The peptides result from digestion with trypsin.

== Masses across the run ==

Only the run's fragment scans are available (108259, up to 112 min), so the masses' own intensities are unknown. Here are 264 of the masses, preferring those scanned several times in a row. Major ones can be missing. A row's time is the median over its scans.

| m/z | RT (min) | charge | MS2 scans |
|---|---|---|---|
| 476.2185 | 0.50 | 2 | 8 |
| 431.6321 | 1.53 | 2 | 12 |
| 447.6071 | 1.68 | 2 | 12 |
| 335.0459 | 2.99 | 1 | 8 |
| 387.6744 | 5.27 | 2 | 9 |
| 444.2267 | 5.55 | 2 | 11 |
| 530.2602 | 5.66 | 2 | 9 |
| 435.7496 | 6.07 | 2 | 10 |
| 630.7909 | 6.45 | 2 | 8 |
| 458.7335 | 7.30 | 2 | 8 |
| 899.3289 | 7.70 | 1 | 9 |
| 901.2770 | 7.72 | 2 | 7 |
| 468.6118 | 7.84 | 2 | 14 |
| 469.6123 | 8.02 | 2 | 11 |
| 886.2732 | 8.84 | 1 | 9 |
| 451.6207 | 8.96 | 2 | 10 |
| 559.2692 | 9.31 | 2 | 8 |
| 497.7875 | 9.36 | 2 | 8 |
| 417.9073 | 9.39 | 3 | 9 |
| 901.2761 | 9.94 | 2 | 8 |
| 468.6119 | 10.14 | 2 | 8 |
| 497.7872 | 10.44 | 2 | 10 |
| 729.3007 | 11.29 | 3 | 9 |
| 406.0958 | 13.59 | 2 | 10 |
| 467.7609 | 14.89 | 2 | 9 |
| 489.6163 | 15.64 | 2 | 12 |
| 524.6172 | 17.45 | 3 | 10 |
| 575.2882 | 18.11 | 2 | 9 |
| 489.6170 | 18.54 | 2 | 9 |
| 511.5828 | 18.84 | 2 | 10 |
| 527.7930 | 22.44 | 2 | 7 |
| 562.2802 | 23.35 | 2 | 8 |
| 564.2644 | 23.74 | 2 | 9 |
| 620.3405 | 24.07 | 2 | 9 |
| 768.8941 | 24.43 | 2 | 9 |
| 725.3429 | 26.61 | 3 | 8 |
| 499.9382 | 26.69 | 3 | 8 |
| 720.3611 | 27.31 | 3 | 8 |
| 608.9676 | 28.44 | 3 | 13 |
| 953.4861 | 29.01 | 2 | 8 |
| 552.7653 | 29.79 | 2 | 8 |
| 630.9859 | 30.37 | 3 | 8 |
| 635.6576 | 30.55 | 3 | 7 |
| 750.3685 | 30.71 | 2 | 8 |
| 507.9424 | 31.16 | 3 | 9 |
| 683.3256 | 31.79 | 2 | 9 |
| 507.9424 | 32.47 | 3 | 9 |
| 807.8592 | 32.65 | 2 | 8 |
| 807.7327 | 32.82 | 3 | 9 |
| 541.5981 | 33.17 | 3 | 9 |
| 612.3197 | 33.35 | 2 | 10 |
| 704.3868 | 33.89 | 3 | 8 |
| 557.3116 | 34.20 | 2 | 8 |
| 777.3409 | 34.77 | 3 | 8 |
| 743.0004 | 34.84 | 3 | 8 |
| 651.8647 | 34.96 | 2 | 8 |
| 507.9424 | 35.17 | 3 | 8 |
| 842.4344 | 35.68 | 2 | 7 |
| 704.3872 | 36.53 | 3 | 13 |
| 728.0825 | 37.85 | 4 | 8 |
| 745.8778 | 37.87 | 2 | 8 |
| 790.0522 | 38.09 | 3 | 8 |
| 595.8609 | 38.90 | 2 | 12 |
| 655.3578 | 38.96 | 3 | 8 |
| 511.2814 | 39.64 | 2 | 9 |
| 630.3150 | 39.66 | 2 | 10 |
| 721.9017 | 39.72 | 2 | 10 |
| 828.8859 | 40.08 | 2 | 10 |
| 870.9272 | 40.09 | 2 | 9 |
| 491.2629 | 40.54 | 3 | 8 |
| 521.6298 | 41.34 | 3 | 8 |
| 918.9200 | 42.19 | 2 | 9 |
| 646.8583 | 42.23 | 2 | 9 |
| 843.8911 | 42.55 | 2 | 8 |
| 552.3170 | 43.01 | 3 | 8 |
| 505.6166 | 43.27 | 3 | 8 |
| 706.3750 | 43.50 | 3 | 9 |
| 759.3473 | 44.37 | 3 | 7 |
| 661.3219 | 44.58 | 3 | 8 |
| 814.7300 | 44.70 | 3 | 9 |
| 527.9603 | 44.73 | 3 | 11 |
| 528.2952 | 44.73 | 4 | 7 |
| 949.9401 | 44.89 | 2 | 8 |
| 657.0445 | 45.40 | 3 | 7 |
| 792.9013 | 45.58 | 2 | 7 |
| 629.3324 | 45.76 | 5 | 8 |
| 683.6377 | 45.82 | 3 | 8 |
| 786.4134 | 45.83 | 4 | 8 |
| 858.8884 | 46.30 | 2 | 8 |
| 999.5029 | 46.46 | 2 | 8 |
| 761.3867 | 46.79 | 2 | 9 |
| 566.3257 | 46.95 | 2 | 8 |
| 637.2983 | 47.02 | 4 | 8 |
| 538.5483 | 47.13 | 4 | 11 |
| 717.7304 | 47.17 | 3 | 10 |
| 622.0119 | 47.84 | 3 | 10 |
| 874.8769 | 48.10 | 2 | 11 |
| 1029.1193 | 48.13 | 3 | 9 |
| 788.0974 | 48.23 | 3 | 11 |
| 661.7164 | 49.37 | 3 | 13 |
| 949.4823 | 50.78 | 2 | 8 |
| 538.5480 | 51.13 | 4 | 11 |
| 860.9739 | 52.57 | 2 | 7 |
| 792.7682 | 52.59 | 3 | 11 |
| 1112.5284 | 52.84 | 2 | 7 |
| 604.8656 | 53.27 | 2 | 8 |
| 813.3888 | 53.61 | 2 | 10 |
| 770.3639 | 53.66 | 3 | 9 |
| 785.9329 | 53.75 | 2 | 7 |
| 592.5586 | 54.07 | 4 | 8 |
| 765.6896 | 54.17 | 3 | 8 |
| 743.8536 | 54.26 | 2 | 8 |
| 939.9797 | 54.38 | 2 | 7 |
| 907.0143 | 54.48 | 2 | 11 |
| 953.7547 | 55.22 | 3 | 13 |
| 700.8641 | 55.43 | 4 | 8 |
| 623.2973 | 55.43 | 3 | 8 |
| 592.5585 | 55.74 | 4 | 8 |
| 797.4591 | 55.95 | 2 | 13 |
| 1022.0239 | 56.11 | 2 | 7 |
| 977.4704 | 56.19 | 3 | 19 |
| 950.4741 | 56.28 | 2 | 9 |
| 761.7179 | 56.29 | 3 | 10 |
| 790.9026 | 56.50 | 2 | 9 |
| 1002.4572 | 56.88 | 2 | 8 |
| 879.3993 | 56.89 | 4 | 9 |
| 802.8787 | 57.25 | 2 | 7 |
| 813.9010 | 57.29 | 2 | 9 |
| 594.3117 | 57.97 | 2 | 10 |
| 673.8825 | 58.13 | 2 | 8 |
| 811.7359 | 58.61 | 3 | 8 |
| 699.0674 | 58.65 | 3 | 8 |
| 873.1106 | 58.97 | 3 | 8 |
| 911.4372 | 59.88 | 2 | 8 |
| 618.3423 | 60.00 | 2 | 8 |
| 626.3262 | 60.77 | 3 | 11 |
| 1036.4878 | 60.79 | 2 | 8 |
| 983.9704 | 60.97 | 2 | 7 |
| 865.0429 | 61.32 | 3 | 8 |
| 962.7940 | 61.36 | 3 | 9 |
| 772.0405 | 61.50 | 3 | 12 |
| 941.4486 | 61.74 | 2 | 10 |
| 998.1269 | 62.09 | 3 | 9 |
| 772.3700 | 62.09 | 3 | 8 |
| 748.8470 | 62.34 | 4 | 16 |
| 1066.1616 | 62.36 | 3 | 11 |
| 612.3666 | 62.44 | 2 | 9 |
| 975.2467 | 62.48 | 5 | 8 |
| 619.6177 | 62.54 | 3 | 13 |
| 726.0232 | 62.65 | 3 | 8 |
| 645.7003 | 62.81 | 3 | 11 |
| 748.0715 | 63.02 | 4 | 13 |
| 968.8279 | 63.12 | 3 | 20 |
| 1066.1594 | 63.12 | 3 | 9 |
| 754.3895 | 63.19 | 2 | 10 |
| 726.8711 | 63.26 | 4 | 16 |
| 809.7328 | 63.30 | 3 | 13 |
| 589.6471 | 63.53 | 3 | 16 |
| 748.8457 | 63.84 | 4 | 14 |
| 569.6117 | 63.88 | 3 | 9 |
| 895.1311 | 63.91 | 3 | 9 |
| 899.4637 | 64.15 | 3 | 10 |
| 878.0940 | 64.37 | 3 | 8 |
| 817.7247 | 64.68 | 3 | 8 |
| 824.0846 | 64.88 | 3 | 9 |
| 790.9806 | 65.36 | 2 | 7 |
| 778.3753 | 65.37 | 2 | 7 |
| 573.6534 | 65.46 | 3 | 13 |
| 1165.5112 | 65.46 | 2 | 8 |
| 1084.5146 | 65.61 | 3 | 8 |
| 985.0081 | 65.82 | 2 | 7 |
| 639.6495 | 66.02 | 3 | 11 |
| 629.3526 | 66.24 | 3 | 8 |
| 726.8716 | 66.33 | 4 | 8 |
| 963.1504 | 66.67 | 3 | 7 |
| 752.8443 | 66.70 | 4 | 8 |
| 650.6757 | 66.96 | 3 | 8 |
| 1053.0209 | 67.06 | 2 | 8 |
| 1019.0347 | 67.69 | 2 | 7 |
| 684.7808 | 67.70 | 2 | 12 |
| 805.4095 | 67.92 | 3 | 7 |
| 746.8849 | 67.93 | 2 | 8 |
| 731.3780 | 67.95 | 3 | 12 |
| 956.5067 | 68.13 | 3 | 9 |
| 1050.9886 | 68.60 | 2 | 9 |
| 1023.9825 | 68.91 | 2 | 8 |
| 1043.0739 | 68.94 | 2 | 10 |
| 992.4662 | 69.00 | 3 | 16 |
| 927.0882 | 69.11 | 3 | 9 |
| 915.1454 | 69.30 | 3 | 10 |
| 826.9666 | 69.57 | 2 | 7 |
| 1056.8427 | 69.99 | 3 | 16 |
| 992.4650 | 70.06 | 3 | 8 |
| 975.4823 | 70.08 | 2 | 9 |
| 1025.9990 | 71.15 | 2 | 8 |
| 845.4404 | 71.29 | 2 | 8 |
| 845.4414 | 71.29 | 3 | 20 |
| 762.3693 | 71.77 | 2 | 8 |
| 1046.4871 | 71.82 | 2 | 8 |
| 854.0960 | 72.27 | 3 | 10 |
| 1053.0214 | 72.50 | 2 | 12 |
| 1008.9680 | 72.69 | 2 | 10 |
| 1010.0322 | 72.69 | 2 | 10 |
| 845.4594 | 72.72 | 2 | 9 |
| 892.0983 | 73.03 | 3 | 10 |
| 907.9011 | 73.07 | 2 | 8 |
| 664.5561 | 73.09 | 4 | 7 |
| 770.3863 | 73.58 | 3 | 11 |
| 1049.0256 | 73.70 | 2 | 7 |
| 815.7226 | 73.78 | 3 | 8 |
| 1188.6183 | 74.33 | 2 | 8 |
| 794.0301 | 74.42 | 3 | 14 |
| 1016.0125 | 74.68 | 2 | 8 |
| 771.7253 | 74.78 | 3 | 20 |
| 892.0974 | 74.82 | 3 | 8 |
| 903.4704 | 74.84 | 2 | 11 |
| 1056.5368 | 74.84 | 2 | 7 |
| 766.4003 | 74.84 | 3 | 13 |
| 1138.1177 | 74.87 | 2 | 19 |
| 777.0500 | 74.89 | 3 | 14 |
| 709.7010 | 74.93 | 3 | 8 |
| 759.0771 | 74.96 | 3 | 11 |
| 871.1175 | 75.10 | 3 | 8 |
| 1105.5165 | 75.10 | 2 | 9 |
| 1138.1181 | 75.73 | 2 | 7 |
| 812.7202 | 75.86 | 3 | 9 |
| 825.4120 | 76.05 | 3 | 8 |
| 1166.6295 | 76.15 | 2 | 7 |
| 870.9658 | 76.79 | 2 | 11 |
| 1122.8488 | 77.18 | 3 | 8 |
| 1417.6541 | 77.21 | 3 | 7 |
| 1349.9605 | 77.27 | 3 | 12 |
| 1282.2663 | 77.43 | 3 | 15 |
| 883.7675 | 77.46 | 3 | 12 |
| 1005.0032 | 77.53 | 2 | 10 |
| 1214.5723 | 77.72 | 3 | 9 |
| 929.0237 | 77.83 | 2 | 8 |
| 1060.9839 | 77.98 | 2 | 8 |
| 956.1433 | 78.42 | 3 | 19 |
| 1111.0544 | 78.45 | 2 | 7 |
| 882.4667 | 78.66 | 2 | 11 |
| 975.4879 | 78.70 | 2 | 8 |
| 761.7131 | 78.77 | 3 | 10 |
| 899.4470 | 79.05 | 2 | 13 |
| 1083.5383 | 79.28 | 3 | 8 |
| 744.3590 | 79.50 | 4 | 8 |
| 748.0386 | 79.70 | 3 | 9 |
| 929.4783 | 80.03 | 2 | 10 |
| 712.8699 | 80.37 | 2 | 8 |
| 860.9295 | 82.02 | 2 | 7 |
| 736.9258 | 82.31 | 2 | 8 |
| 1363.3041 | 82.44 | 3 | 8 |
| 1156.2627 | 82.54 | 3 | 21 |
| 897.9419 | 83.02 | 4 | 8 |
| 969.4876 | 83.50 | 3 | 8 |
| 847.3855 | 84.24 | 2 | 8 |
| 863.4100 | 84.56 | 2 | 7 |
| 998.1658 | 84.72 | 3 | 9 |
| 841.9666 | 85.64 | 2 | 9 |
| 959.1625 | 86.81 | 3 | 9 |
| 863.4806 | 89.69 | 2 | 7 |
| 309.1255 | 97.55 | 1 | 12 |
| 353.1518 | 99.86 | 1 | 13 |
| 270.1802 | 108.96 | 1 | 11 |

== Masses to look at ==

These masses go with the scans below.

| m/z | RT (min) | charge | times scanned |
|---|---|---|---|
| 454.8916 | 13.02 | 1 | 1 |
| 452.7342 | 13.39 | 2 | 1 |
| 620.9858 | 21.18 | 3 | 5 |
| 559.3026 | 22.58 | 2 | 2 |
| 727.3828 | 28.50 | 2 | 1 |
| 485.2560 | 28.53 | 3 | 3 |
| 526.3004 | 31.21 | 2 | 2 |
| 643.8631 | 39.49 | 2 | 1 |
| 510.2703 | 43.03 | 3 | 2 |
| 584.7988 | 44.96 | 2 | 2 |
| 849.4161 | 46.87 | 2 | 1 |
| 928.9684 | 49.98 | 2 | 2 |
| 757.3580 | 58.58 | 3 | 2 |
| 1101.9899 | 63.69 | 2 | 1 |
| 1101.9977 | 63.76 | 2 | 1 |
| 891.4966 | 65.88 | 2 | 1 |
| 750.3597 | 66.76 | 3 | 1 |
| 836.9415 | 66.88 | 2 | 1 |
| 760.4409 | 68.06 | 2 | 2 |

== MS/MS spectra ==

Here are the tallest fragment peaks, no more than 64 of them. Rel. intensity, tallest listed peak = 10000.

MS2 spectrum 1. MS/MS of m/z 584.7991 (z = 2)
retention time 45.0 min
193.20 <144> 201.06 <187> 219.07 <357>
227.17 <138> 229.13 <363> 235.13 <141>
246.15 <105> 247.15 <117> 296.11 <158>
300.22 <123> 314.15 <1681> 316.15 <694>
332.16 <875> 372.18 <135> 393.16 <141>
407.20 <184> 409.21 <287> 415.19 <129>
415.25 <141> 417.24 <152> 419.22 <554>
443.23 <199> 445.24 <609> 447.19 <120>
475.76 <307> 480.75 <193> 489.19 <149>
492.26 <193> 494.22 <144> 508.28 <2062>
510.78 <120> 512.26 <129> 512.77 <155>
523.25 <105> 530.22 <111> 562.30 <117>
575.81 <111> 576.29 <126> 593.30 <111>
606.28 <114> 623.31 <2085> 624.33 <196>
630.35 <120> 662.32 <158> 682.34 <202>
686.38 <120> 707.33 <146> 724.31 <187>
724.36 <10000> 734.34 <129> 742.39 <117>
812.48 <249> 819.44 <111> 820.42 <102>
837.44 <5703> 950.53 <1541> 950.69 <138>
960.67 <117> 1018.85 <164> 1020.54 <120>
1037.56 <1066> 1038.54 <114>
Assignments:
409.21  y3
508.28  y4
623.31  y5
724.36  y6
837.44  y7
419.22  y7²⁺
950.53  y8
475.76  y8²⁺
1037.56  y9
332.16  b3
445.24  b4
229.13  y2-NH3
606.28  y5-NH3
707.33  y6-NH3
819.44  y7-H2O
820.42  y7-NH3
1020.54  y9-NH3
510.78  y9-NH3²⁺
201.06  b2-H2O
314.15  b3-H2O
742.39  b7-H2O
575.81  p-H2O²⁺
576.29  p-NH3²⁺
227.17  int. II
316.15  int. TDV
415.25  int. SIIT
Assignment: MSIITDVYAR (almost certain, 99%)

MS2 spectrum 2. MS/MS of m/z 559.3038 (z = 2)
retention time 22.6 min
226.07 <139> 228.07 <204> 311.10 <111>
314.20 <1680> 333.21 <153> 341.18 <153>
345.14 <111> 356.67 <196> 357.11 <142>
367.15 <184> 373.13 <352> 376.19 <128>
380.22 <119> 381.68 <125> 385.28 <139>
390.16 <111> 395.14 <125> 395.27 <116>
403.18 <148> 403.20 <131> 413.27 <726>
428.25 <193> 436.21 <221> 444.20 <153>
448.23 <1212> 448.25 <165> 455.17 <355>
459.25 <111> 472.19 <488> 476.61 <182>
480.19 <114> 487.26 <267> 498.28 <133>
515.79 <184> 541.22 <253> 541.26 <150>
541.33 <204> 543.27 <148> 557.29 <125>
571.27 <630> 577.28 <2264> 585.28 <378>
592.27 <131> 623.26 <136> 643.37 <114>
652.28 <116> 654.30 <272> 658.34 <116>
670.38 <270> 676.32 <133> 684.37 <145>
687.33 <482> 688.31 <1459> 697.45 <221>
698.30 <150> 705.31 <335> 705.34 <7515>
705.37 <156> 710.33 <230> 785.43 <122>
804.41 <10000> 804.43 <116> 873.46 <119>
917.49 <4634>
Assignments:
333.21  y3
448.23  y4
577.28  y5
705.34  y6
804.41  y7
917.49  y8
459.25  y8²⁺
515.79  y9²⁺
314.20  b3
413.27  b4
541.33  b5
687.33  y6-H2O
688.31  y6-NH3
385.28  a4
373.13  int. QED
Assignment: SLIVQEDVSK (almost certain, 99%)

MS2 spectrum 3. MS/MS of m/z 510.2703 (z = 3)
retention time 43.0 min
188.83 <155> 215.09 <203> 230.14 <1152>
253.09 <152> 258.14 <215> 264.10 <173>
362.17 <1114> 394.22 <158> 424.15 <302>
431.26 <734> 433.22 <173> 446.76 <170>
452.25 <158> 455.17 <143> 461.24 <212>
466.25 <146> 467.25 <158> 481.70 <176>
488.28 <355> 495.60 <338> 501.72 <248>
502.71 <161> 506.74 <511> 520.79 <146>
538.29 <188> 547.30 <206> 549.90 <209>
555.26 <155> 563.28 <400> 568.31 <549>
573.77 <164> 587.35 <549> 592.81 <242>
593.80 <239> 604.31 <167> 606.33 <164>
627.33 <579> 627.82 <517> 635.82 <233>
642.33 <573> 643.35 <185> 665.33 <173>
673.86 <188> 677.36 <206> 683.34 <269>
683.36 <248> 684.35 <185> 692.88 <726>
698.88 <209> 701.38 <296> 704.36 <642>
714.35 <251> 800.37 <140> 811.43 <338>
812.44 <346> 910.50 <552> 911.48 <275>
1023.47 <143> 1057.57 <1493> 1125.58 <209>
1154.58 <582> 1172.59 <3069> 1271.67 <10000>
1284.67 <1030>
Assignments:
431.26  y4
568.31  y5
683.34  y6
811.43  y7
910.50  y8
1057.57  y9
1172.59  y10
1271.67  y11
692.88  y12²⁺
258.14  b2
665.33  y6-H2O
1154.58  y10-H2O
627.33  y11-H2O²⁺
627.82  y11-NH3²⁺
230.14  a2
362.17  int. VDF
424.15  int. DHGN
461.24  int. VDFV
812.44  y7 M+1
Assignment: (+57.02)-SIVDFVKDHGNIK (highly likely, 85%)

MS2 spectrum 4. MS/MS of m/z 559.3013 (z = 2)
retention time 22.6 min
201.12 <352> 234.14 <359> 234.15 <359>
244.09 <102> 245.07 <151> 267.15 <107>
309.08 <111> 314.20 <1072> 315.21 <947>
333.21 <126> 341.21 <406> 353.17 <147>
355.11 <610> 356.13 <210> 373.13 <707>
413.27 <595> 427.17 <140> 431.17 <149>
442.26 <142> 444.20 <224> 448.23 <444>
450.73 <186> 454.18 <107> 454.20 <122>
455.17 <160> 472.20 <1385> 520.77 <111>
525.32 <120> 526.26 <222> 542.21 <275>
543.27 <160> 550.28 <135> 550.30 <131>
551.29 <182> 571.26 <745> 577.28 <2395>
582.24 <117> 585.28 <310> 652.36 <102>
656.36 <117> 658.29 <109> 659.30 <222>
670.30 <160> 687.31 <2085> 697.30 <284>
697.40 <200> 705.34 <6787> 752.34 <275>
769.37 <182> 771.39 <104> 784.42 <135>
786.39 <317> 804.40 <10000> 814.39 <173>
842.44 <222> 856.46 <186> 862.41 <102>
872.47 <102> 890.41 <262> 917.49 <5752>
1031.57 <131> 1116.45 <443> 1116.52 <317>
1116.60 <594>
The same precursor as scan 2 and at about the same time. The peaks in common include scan 2's b3, b4, y3, y4, y5, y6, y7 and y8.
Assignments:
234.15  y2
333.21  y3
448.23  y4
577.28  y5
705.34  y6
353.17  y6²⁺
804.40  y7
917.49  y8
314.20  b3
413.27  b4
687.31  y6-H2O
786.39  y7-H2O
450.73  y8-NH3²⁺
652.36  b6-H2O
550.30  p-H2O²⁺
431.17  int. EDVS
Assignment: SLIVQEDVSK (almost certain, 99%)

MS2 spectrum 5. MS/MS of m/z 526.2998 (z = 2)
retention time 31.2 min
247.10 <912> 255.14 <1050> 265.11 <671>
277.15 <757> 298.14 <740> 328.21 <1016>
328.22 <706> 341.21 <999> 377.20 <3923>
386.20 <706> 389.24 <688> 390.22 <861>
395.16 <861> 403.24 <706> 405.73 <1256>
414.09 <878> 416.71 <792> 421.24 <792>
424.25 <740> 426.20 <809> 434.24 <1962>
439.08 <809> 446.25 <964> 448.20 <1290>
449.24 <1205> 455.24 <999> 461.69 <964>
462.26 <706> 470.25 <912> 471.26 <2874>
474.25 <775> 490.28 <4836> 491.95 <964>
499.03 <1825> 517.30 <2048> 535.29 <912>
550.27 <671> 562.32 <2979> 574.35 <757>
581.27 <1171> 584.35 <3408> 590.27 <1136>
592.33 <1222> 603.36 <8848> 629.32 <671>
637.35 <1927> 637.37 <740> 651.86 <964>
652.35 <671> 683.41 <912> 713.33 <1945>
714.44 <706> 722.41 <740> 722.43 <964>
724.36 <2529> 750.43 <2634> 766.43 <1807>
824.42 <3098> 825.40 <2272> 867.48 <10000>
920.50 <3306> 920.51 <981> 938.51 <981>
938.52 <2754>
Assignments:
377.20  y3
490.28  y4
603.36  y5
766.43  y6
867.48  y7
434.24  y7²⁺
449.24  b4
562.32  b5
421.24  a4
517.30  p-H2O²⁺
Assignment: AITYILKET (almost certain, 98%)

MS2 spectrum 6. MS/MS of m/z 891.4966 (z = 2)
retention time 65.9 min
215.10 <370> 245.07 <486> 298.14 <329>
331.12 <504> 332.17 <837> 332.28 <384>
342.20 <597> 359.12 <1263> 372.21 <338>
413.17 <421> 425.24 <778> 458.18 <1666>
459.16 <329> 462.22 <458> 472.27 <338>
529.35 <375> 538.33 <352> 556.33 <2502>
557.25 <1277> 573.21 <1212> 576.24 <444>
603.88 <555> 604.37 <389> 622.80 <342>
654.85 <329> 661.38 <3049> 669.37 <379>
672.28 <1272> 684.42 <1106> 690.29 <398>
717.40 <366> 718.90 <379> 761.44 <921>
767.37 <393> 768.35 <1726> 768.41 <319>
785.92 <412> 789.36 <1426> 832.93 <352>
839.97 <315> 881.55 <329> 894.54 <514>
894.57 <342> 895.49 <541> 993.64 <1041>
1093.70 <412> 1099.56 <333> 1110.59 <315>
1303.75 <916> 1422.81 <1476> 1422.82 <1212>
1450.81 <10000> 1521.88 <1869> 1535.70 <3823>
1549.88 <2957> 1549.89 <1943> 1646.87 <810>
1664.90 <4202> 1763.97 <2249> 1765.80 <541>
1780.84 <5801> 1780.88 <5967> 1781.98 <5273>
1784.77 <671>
Assignments:
332.17  y3
576.24  y5
690.29  y6
789.36  y7
342.20  b3
556.33  b5
684.42  b6
894.57  b8
993.64  b9
603.88  b11²⁺
661.38  b12²⁺
1450.81  b13
1549.88  b14
1664.90  b15
215.10  y2-H2O
672.28  y6-H2O
1422.81  y13-H2O
425.24  b4-H2O
538.33  b5-H2O
1303.75  b12-H2O
717.40  b13-NH3²⁺
1646.87  b15-H2O
1521.88  a14
1781.98  p
245.07  int. DE
359.12  int. NDE
472.27  int. ETLK
Assignment: LVETLKPLVVNDEVDV (almost certain, 99%)

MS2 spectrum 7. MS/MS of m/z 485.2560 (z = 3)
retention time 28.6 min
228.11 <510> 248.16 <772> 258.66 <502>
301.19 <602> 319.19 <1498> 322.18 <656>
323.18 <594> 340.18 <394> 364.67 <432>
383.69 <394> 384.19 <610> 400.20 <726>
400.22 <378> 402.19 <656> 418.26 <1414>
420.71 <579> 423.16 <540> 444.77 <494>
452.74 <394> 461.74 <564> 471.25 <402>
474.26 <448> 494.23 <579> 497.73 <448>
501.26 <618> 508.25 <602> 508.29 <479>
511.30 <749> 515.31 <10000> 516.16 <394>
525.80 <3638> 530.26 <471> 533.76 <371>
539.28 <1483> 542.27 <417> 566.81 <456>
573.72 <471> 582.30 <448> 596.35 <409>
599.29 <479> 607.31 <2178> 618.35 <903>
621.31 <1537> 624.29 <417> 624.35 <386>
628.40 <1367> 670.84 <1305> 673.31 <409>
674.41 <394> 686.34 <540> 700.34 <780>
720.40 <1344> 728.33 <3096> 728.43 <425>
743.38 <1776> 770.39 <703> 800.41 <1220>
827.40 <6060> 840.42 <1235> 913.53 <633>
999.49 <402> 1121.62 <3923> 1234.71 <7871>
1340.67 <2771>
Assignments:
248.16  y2
539.28  y5
686.34  y6
743.38  y7
840.42  y8
420.71  y8²⁺
621.31  y12²⁺
1340.67  y13
670.84  y13²⁺
Assignment: IVDKGTPGFSFGTK (almost certain, 99%)

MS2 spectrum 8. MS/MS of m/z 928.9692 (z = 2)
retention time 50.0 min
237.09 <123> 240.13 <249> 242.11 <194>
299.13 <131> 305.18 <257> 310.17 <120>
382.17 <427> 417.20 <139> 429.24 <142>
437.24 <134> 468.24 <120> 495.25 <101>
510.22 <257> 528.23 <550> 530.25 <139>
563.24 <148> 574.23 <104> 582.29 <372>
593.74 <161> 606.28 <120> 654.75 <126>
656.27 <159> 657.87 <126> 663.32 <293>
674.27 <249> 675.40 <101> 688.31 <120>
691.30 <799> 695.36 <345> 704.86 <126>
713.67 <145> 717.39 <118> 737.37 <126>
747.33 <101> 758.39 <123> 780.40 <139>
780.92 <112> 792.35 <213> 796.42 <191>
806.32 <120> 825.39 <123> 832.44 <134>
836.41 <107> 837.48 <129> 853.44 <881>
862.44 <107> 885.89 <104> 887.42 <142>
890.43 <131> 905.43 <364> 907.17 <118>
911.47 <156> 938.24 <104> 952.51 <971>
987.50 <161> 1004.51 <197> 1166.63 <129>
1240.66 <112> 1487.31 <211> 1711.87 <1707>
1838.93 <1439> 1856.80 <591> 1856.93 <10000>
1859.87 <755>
Assignments:
305.18  y3
468.24  y4
582.29  y5
695.36  y6
796.42  y7
853.44  y8
952.51  y9
1166.63  y11
242.11  b3
299.13  b4
691.30  b7
792.35  b8
905.43  b9
1004.51  b10
836.41  y8-NH3
382.17  b5-H2O
510.22  b6-H2O
674.27  b7-NH3
887.42  b9-H2O
1856.93  p
Assignment: SGPGTQYTIVGTLNYGTK (almost certain, 99%)

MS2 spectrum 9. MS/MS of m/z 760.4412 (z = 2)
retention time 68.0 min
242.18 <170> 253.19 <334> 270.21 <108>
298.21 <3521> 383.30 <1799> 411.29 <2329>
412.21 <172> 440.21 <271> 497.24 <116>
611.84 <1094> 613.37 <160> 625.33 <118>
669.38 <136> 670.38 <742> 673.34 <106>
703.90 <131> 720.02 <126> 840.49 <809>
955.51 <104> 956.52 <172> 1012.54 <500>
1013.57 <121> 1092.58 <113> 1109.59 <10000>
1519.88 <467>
Assignments:
613.37  y5
670.38  y6
840.49  y8
955.51  y9
1012.54  y10
1109.59  y11
611.84  y12²⁺
703.90  y14²⁺
298.21  b3
411.29  b4
1092.58  y11-NH3
270.21  a3
383.30  a4
1519.88  p
Assignment: IALIPGDGIGPEIVR (almost certain, 99%)

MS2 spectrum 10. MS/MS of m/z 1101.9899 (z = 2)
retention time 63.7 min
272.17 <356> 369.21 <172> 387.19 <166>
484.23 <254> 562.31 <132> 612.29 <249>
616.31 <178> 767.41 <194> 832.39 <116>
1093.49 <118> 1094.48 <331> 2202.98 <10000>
Assignments:
272.17  y2
387.19  y3
369.21  b4
484.23  b5
612.29  b6
832.39  b8
1093.49  p-NH3²⁺
Assignment: SPLADQGYDISDYYDIDPR (highly likely, 90%)

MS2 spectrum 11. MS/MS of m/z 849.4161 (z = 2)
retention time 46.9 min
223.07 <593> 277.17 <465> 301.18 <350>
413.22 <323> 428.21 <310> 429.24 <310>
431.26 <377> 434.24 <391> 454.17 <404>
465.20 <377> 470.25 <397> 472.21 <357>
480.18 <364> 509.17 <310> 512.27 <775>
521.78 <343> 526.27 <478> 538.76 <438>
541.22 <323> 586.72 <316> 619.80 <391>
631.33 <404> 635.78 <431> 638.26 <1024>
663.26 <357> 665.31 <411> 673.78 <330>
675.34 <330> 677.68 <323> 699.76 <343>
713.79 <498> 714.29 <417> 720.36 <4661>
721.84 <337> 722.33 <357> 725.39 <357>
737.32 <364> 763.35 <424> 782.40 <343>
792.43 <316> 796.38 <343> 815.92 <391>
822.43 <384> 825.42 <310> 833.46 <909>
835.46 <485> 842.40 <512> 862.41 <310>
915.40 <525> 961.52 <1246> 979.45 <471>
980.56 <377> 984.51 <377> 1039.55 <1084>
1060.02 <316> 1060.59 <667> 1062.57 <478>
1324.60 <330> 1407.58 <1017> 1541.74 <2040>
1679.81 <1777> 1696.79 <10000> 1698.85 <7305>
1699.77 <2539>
Assignments:
720.36  y7
833.46  y8
961.52  y9
1060.59  y10
1541.74  y14
638.26  b6
737.32  b7
521.78  y10-H2O²⁺
Assignment: GVTC(+57.02)GYVQLGGC(+57.02)IVSK (about even, 50%)

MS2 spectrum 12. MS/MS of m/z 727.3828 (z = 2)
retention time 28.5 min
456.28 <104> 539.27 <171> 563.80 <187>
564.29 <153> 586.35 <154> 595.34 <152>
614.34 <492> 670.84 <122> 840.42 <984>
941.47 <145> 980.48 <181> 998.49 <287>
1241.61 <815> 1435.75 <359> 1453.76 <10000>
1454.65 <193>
The same neutral mass as scan 7, in a different charge state and at about the same time. Recurring here: that scan's y5, y8 and y13²⁺.
Assignments:
539.27  y5
840.42  y8
941.47  y9
998.49  y10
563.80  y11²⁺
1241.61  y12
670.84  y13²⁺
456.28  b4
614.34  b6
980.48  y10-H2O
586.35  a6
1453.76  p
Assignment: IVDKGTPGFSFGTK (almost certain, 99%)

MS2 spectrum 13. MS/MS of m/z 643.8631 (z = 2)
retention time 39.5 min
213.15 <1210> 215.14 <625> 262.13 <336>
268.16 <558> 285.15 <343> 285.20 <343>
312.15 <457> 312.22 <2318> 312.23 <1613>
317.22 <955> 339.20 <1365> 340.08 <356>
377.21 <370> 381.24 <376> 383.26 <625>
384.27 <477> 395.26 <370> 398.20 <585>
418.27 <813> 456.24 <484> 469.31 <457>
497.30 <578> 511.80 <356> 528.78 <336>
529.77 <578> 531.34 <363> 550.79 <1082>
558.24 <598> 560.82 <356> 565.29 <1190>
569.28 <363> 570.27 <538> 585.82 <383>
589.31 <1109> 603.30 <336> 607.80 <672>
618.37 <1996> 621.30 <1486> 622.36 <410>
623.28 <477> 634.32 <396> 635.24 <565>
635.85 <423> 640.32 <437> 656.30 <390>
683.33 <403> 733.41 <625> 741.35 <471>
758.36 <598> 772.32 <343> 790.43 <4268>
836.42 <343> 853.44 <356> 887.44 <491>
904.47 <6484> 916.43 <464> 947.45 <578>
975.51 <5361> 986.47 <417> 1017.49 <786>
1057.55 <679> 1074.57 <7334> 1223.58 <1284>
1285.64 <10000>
Assignments:
317.22  y3
418.27  y4
531.34  y5
733.41  y7
790.43  y8
904.47  y9
975.51  y10
1074.57  y11
312.23  b3
383.26  b4
497.30  b5
887.44  y9-NH3
1057.55  y11-NH3
528.78  y11-H2O²⁺
469.31  a5
215.14  int. LT
Assignment: LVVANGDSLTLGK (almost certain, 99%)

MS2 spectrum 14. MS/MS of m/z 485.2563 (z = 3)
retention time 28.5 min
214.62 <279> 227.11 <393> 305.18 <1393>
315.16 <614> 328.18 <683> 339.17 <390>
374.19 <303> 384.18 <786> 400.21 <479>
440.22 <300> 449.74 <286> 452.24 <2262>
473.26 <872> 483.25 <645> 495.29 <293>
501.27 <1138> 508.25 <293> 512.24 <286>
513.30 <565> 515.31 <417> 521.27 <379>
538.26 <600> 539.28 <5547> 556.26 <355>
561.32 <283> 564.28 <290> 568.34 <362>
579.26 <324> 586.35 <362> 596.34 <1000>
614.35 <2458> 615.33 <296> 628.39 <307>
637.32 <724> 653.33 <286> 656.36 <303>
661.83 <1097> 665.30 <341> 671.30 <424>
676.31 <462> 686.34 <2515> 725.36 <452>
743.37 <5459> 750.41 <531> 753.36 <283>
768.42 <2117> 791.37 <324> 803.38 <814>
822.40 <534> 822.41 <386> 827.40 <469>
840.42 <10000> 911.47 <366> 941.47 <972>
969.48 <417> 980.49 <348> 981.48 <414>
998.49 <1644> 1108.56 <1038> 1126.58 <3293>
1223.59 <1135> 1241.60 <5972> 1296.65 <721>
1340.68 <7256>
Same precursor as scan 7 and at about the same time. Shared peaks include that scan's y5, y6, y7, y8 and y13.
Assignments:
305.18  y3
452.24  y4
539.28  y5
686.34  y6
743.37  y7
840.42  y8
941.47  y9
998.49  y10
1126.58  y11
1241.60  y12
1340.68  y13
328.18  b3
513.30  b5
614.35  b6
768.42  b8
521.27  y5-H2O
725.36  y7-H2O
822.41  y8-H2O
980.49  y10-H2O
1108.56  y11-H2O
1223.59  y12-H2O
661.83  y13-H2O²⁺
495.29  b5-H2O
596.34  b6-H2O
750.41  b8-H2O
586.35  a6
400.21  int. VDKG
981.48  y10-H2O M+1
Assignment: IVDKGTPGFSFGTK (almost certain, 99%)

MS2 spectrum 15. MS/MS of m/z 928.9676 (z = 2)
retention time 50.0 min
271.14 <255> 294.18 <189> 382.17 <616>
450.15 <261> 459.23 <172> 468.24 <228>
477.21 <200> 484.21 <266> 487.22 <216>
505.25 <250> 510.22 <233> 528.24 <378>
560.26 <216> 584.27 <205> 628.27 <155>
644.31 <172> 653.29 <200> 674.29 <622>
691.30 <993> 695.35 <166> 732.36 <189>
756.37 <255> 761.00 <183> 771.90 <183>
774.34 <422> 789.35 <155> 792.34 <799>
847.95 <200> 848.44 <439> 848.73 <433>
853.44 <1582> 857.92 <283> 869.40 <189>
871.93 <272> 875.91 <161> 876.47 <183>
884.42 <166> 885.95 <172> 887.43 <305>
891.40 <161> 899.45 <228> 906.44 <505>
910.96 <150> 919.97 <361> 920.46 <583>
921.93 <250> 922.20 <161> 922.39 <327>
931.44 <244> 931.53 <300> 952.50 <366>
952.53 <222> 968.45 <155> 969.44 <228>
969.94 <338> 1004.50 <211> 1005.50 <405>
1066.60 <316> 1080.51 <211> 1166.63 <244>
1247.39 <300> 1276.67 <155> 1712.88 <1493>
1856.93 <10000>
The same precursor as scan 8 and at about the same time. Shared peaks include scan 8's b7, b8, b10, y4, y6, y8, y9 and y11.
Assignments:
468.24  y4
695.35  y6
853.44  y8
952.50  y9
1166.63  y11
1712.88  y16
528.24  b6
691.30  b7
792.34  b8
1004.50  b10
847.95  y16-H2O²⁺
848.44  y16-NH3²⁺
382.17  b5-H2O
510.22  b6-H2O
674.29  b7-NH3
774.34  b8-H2O
887.43  b9-H2O
919.97  p-H2O²⁺
920.46  p-NH3²⁺
1856.93  p
Assignment: SGPGTQYTIVGTLNYGTK (highly likely, 90%)

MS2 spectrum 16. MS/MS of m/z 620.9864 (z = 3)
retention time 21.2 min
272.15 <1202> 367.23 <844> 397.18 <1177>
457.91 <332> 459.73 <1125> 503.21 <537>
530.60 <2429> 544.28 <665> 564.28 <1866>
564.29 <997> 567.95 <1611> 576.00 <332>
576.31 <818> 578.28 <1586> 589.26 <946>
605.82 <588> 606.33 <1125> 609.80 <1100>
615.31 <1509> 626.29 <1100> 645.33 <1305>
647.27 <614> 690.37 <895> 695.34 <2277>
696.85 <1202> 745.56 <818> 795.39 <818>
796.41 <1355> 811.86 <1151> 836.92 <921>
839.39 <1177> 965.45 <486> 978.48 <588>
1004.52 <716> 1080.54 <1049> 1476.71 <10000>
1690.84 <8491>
Assignments: no ion series assigned
Assignment: not identified

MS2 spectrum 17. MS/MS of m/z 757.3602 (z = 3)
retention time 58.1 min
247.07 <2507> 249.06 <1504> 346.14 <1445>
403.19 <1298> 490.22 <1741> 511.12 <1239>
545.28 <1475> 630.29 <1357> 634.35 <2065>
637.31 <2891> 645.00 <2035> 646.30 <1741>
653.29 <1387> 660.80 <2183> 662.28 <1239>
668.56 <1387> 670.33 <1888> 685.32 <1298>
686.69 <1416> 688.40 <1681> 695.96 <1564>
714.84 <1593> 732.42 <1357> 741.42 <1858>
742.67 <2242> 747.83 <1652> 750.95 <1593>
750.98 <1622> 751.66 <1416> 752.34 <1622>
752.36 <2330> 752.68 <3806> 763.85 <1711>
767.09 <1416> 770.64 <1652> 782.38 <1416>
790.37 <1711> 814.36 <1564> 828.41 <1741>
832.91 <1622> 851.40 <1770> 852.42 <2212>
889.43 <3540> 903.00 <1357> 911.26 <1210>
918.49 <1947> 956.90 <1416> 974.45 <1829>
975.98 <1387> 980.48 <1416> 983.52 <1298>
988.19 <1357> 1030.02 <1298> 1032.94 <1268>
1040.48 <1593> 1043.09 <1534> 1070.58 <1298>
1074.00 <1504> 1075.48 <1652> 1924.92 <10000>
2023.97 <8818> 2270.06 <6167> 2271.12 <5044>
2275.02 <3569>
Assignments:
637.31  y5
752.34  y6
851.40  y7
889.43  y15²⁺
1924.92  y16
2023.97  y17
346.14  b3
490.22  b8²⁺
2270.06  p
Assignment: DMVFNDRTPELTVDPETYK (highly likely, 90%)

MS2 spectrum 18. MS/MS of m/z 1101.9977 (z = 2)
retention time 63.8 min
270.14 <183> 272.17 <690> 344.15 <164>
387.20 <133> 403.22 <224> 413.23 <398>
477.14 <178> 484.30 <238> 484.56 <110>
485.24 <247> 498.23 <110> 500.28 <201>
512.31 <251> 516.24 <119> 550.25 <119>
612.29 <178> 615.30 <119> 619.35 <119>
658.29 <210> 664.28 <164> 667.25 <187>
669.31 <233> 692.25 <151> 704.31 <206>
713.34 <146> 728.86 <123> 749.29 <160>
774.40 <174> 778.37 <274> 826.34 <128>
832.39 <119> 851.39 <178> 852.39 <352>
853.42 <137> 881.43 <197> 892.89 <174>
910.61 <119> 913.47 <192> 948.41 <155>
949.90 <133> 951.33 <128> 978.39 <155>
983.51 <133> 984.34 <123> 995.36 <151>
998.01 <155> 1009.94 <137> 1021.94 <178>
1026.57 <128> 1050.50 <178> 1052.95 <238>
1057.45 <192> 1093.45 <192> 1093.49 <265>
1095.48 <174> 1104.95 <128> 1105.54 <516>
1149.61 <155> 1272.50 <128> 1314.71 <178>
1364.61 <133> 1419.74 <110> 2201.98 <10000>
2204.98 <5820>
The same precursor as scan 10 and at about the same time. The peaks in common include that scan's b6, b8, y2 and y3.
Assignments:
272.17  y2
387.20  y3
500.28  y4
615.30  y5
778.37  y6
1009.94  y17²⁺
612.29  b6
669.31  b7
832.39  b8
1093.49  p-NH3²⁺
Assignment: SPLADQGYDISDYYDIDPR (highly likely, 90%)

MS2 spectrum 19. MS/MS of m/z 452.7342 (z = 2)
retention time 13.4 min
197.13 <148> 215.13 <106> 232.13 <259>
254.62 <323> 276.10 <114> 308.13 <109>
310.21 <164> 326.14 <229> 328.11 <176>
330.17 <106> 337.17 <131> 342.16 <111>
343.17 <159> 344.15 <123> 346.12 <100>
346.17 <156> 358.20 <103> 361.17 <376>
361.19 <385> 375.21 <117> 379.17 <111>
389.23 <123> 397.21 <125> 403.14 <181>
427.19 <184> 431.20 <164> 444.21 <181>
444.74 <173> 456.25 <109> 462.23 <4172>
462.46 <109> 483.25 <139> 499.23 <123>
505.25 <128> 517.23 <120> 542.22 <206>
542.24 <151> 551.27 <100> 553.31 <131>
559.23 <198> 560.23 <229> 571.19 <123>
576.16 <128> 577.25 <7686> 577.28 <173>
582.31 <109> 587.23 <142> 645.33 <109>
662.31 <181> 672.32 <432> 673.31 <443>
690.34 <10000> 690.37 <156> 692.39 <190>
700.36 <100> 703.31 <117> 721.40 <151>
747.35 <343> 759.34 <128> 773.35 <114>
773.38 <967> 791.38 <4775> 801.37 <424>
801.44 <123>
Assignments:
232.13  y2
361.19  y3
462.23  y4
577.25  y5
690.34  y6
791.38  y7
343.17  y3-H2O
344.15  y3-NH3
444.21  y4-H2O
560.23  y5-NH3
672.32  y6-H2O
673.31  y6-NH3
773.38  y7-H2O
197.13  b2-H2O
310.21  b3-H2O
328.11  int. DTE-H2O
330.17  int. TLD
346.12  int. DTE
403.14  int. DTEG
Assignment: LTLDTEGR (almost certain, 99%)

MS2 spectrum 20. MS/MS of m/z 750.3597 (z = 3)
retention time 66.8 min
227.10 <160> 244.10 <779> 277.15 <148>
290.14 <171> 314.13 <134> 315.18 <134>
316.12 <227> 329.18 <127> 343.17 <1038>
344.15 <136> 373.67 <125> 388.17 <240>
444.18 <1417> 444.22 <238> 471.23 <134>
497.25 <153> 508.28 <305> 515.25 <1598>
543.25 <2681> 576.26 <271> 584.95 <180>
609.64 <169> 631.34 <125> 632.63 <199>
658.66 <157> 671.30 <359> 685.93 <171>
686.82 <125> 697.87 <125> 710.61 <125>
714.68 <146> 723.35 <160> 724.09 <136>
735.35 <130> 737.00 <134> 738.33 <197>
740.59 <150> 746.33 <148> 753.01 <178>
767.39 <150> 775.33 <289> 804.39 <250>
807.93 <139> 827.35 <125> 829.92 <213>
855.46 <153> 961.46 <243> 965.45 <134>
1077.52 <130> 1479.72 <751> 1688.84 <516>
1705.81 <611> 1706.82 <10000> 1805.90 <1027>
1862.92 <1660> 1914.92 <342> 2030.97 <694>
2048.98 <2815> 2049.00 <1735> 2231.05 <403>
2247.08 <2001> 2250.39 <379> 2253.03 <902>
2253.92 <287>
Assignments:
508.28  y4
767.39  y6
961.46  y8
1706.82  y15
1805.90  y16
1862.92  y17
2049.00  y18
444.18  b4
543.25  b5
444.22  y7-NH3²⁺
1688.84  y15-H2O
2030.97  y18-H2O
227.10  int. PE
343.17  int. WGV
Assignment: AEWGVPESYVGIGHC(+57.02)VLGYR (highly likely, 90%)

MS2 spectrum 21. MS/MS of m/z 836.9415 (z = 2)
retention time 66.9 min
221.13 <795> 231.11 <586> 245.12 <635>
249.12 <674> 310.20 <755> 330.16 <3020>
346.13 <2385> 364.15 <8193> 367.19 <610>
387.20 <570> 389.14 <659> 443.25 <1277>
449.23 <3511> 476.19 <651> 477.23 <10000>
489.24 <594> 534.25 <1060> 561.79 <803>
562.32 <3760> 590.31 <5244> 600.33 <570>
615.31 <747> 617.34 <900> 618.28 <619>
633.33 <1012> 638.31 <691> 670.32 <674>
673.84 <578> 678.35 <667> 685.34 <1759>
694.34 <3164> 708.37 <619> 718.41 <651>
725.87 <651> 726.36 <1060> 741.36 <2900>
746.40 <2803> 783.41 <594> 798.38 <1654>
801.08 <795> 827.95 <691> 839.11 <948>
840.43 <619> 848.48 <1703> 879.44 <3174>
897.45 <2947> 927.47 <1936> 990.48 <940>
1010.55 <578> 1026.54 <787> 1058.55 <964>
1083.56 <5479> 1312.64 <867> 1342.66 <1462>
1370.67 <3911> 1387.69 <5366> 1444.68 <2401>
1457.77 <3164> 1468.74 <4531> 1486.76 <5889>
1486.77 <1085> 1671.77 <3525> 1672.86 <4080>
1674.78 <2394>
Assignments:
927.47  y8
1026.54  y9
1083.56  y10
249.12  b2
364.15  b3
477.23  b4
590.31  b5
746.40  b7
1387.69  b12
694.34  b12²⁺
1486.77  b13
231.11  b2-H2O
346.13  b3-H2O
561.79  b10-NH3²⁺
1370.67  b12-NH3
685.34  b12-H2O²⁺
1468.74  b13-H2O
783.41  b14-H2O²⁺
221.13  a2
449.23  a4
562.32  a5
718.41  a7
443.25  int. TDLI
Assignment: FTDLIGVQQHFTVPA (highly likely, 90%)

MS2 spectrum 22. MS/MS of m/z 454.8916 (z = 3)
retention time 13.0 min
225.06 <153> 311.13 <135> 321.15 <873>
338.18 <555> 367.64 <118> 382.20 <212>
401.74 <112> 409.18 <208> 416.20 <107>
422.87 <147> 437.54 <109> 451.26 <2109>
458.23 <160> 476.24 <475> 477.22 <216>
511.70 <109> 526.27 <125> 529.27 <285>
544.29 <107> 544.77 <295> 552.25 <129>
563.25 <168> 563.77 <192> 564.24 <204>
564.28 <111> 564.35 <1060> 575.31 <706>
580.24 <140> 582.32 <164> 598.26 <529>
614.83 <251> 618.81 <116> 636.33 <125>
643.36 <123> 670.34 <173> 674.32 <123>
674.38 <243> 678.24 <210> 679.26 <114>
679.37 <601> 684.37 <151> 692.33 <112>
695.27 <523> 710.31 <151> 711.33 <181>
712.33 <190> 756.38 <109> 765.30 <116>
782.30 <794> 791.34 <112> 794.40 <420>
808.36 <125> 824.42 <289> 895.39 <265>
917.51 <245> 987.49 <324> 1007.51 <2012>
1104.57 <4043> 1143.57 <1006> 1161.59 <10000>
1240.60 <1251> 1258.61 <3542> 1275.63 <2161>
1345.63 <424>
Assignments:
338.18  y2
451.26  y3
564.35  y4
679.37  y5
794.40  y6
1007.51  y8
1104.57  y9
1161.59  y10
1275.63  y11
321.15  y2-NH3
1258.61  y11-NH3
552.25  b6-NH3
782.30  b8-NH3
Assignment: SNGPGRDDIIYR (almost certain, 99%)

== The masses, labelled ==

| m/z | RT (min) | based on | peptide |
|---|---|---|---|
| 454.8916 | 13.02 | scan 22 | SNGPGRDDIIYR |
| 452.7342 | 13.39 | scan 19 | LTLDTEGR |
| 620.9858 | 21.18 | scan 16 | no label |
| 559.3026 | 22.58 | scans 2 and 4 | SLIVQEDVSK |
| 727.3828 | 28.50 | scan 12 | IVDKGTPGFSFGTK |
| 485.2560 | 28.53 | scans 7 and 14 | IVDKGTPGFSFGTK |
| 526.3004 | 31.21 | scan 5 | AITYILKET |
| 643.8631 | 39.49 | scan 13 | LVVANGDSLTLGK |
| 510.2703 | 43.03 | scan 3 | (+57.02)-SIVDFVKDHGNIK |
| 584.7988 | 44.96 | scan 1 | MSIITDVYAR |
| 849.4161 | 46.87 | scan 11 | GVTC(+57.02)GYVQLGGC(+57.02)IVSK (uncertain) |
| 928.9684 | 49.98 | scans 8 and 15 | SGPGTQYTIVGTLNYGTK |
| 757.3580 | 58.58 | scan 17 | DMVFNDRTPELTVDPETYK |
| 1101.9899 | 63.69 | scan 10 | SPLADQGYDISDYYDIDPR |
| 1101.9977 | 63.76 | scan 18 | SPLADQGYDISDYYDIDPR |
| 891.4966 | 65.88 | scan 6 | LVETLKPLVVNDEVDV |
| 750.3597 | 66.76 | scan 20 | AEWGVPESYVGIGHC(+57.02)VLGYR |
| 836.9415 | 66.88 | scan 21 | FTDLIGVQQHFTVPA |
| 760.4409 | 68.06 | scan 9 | IALIPGDGIGPEIVR |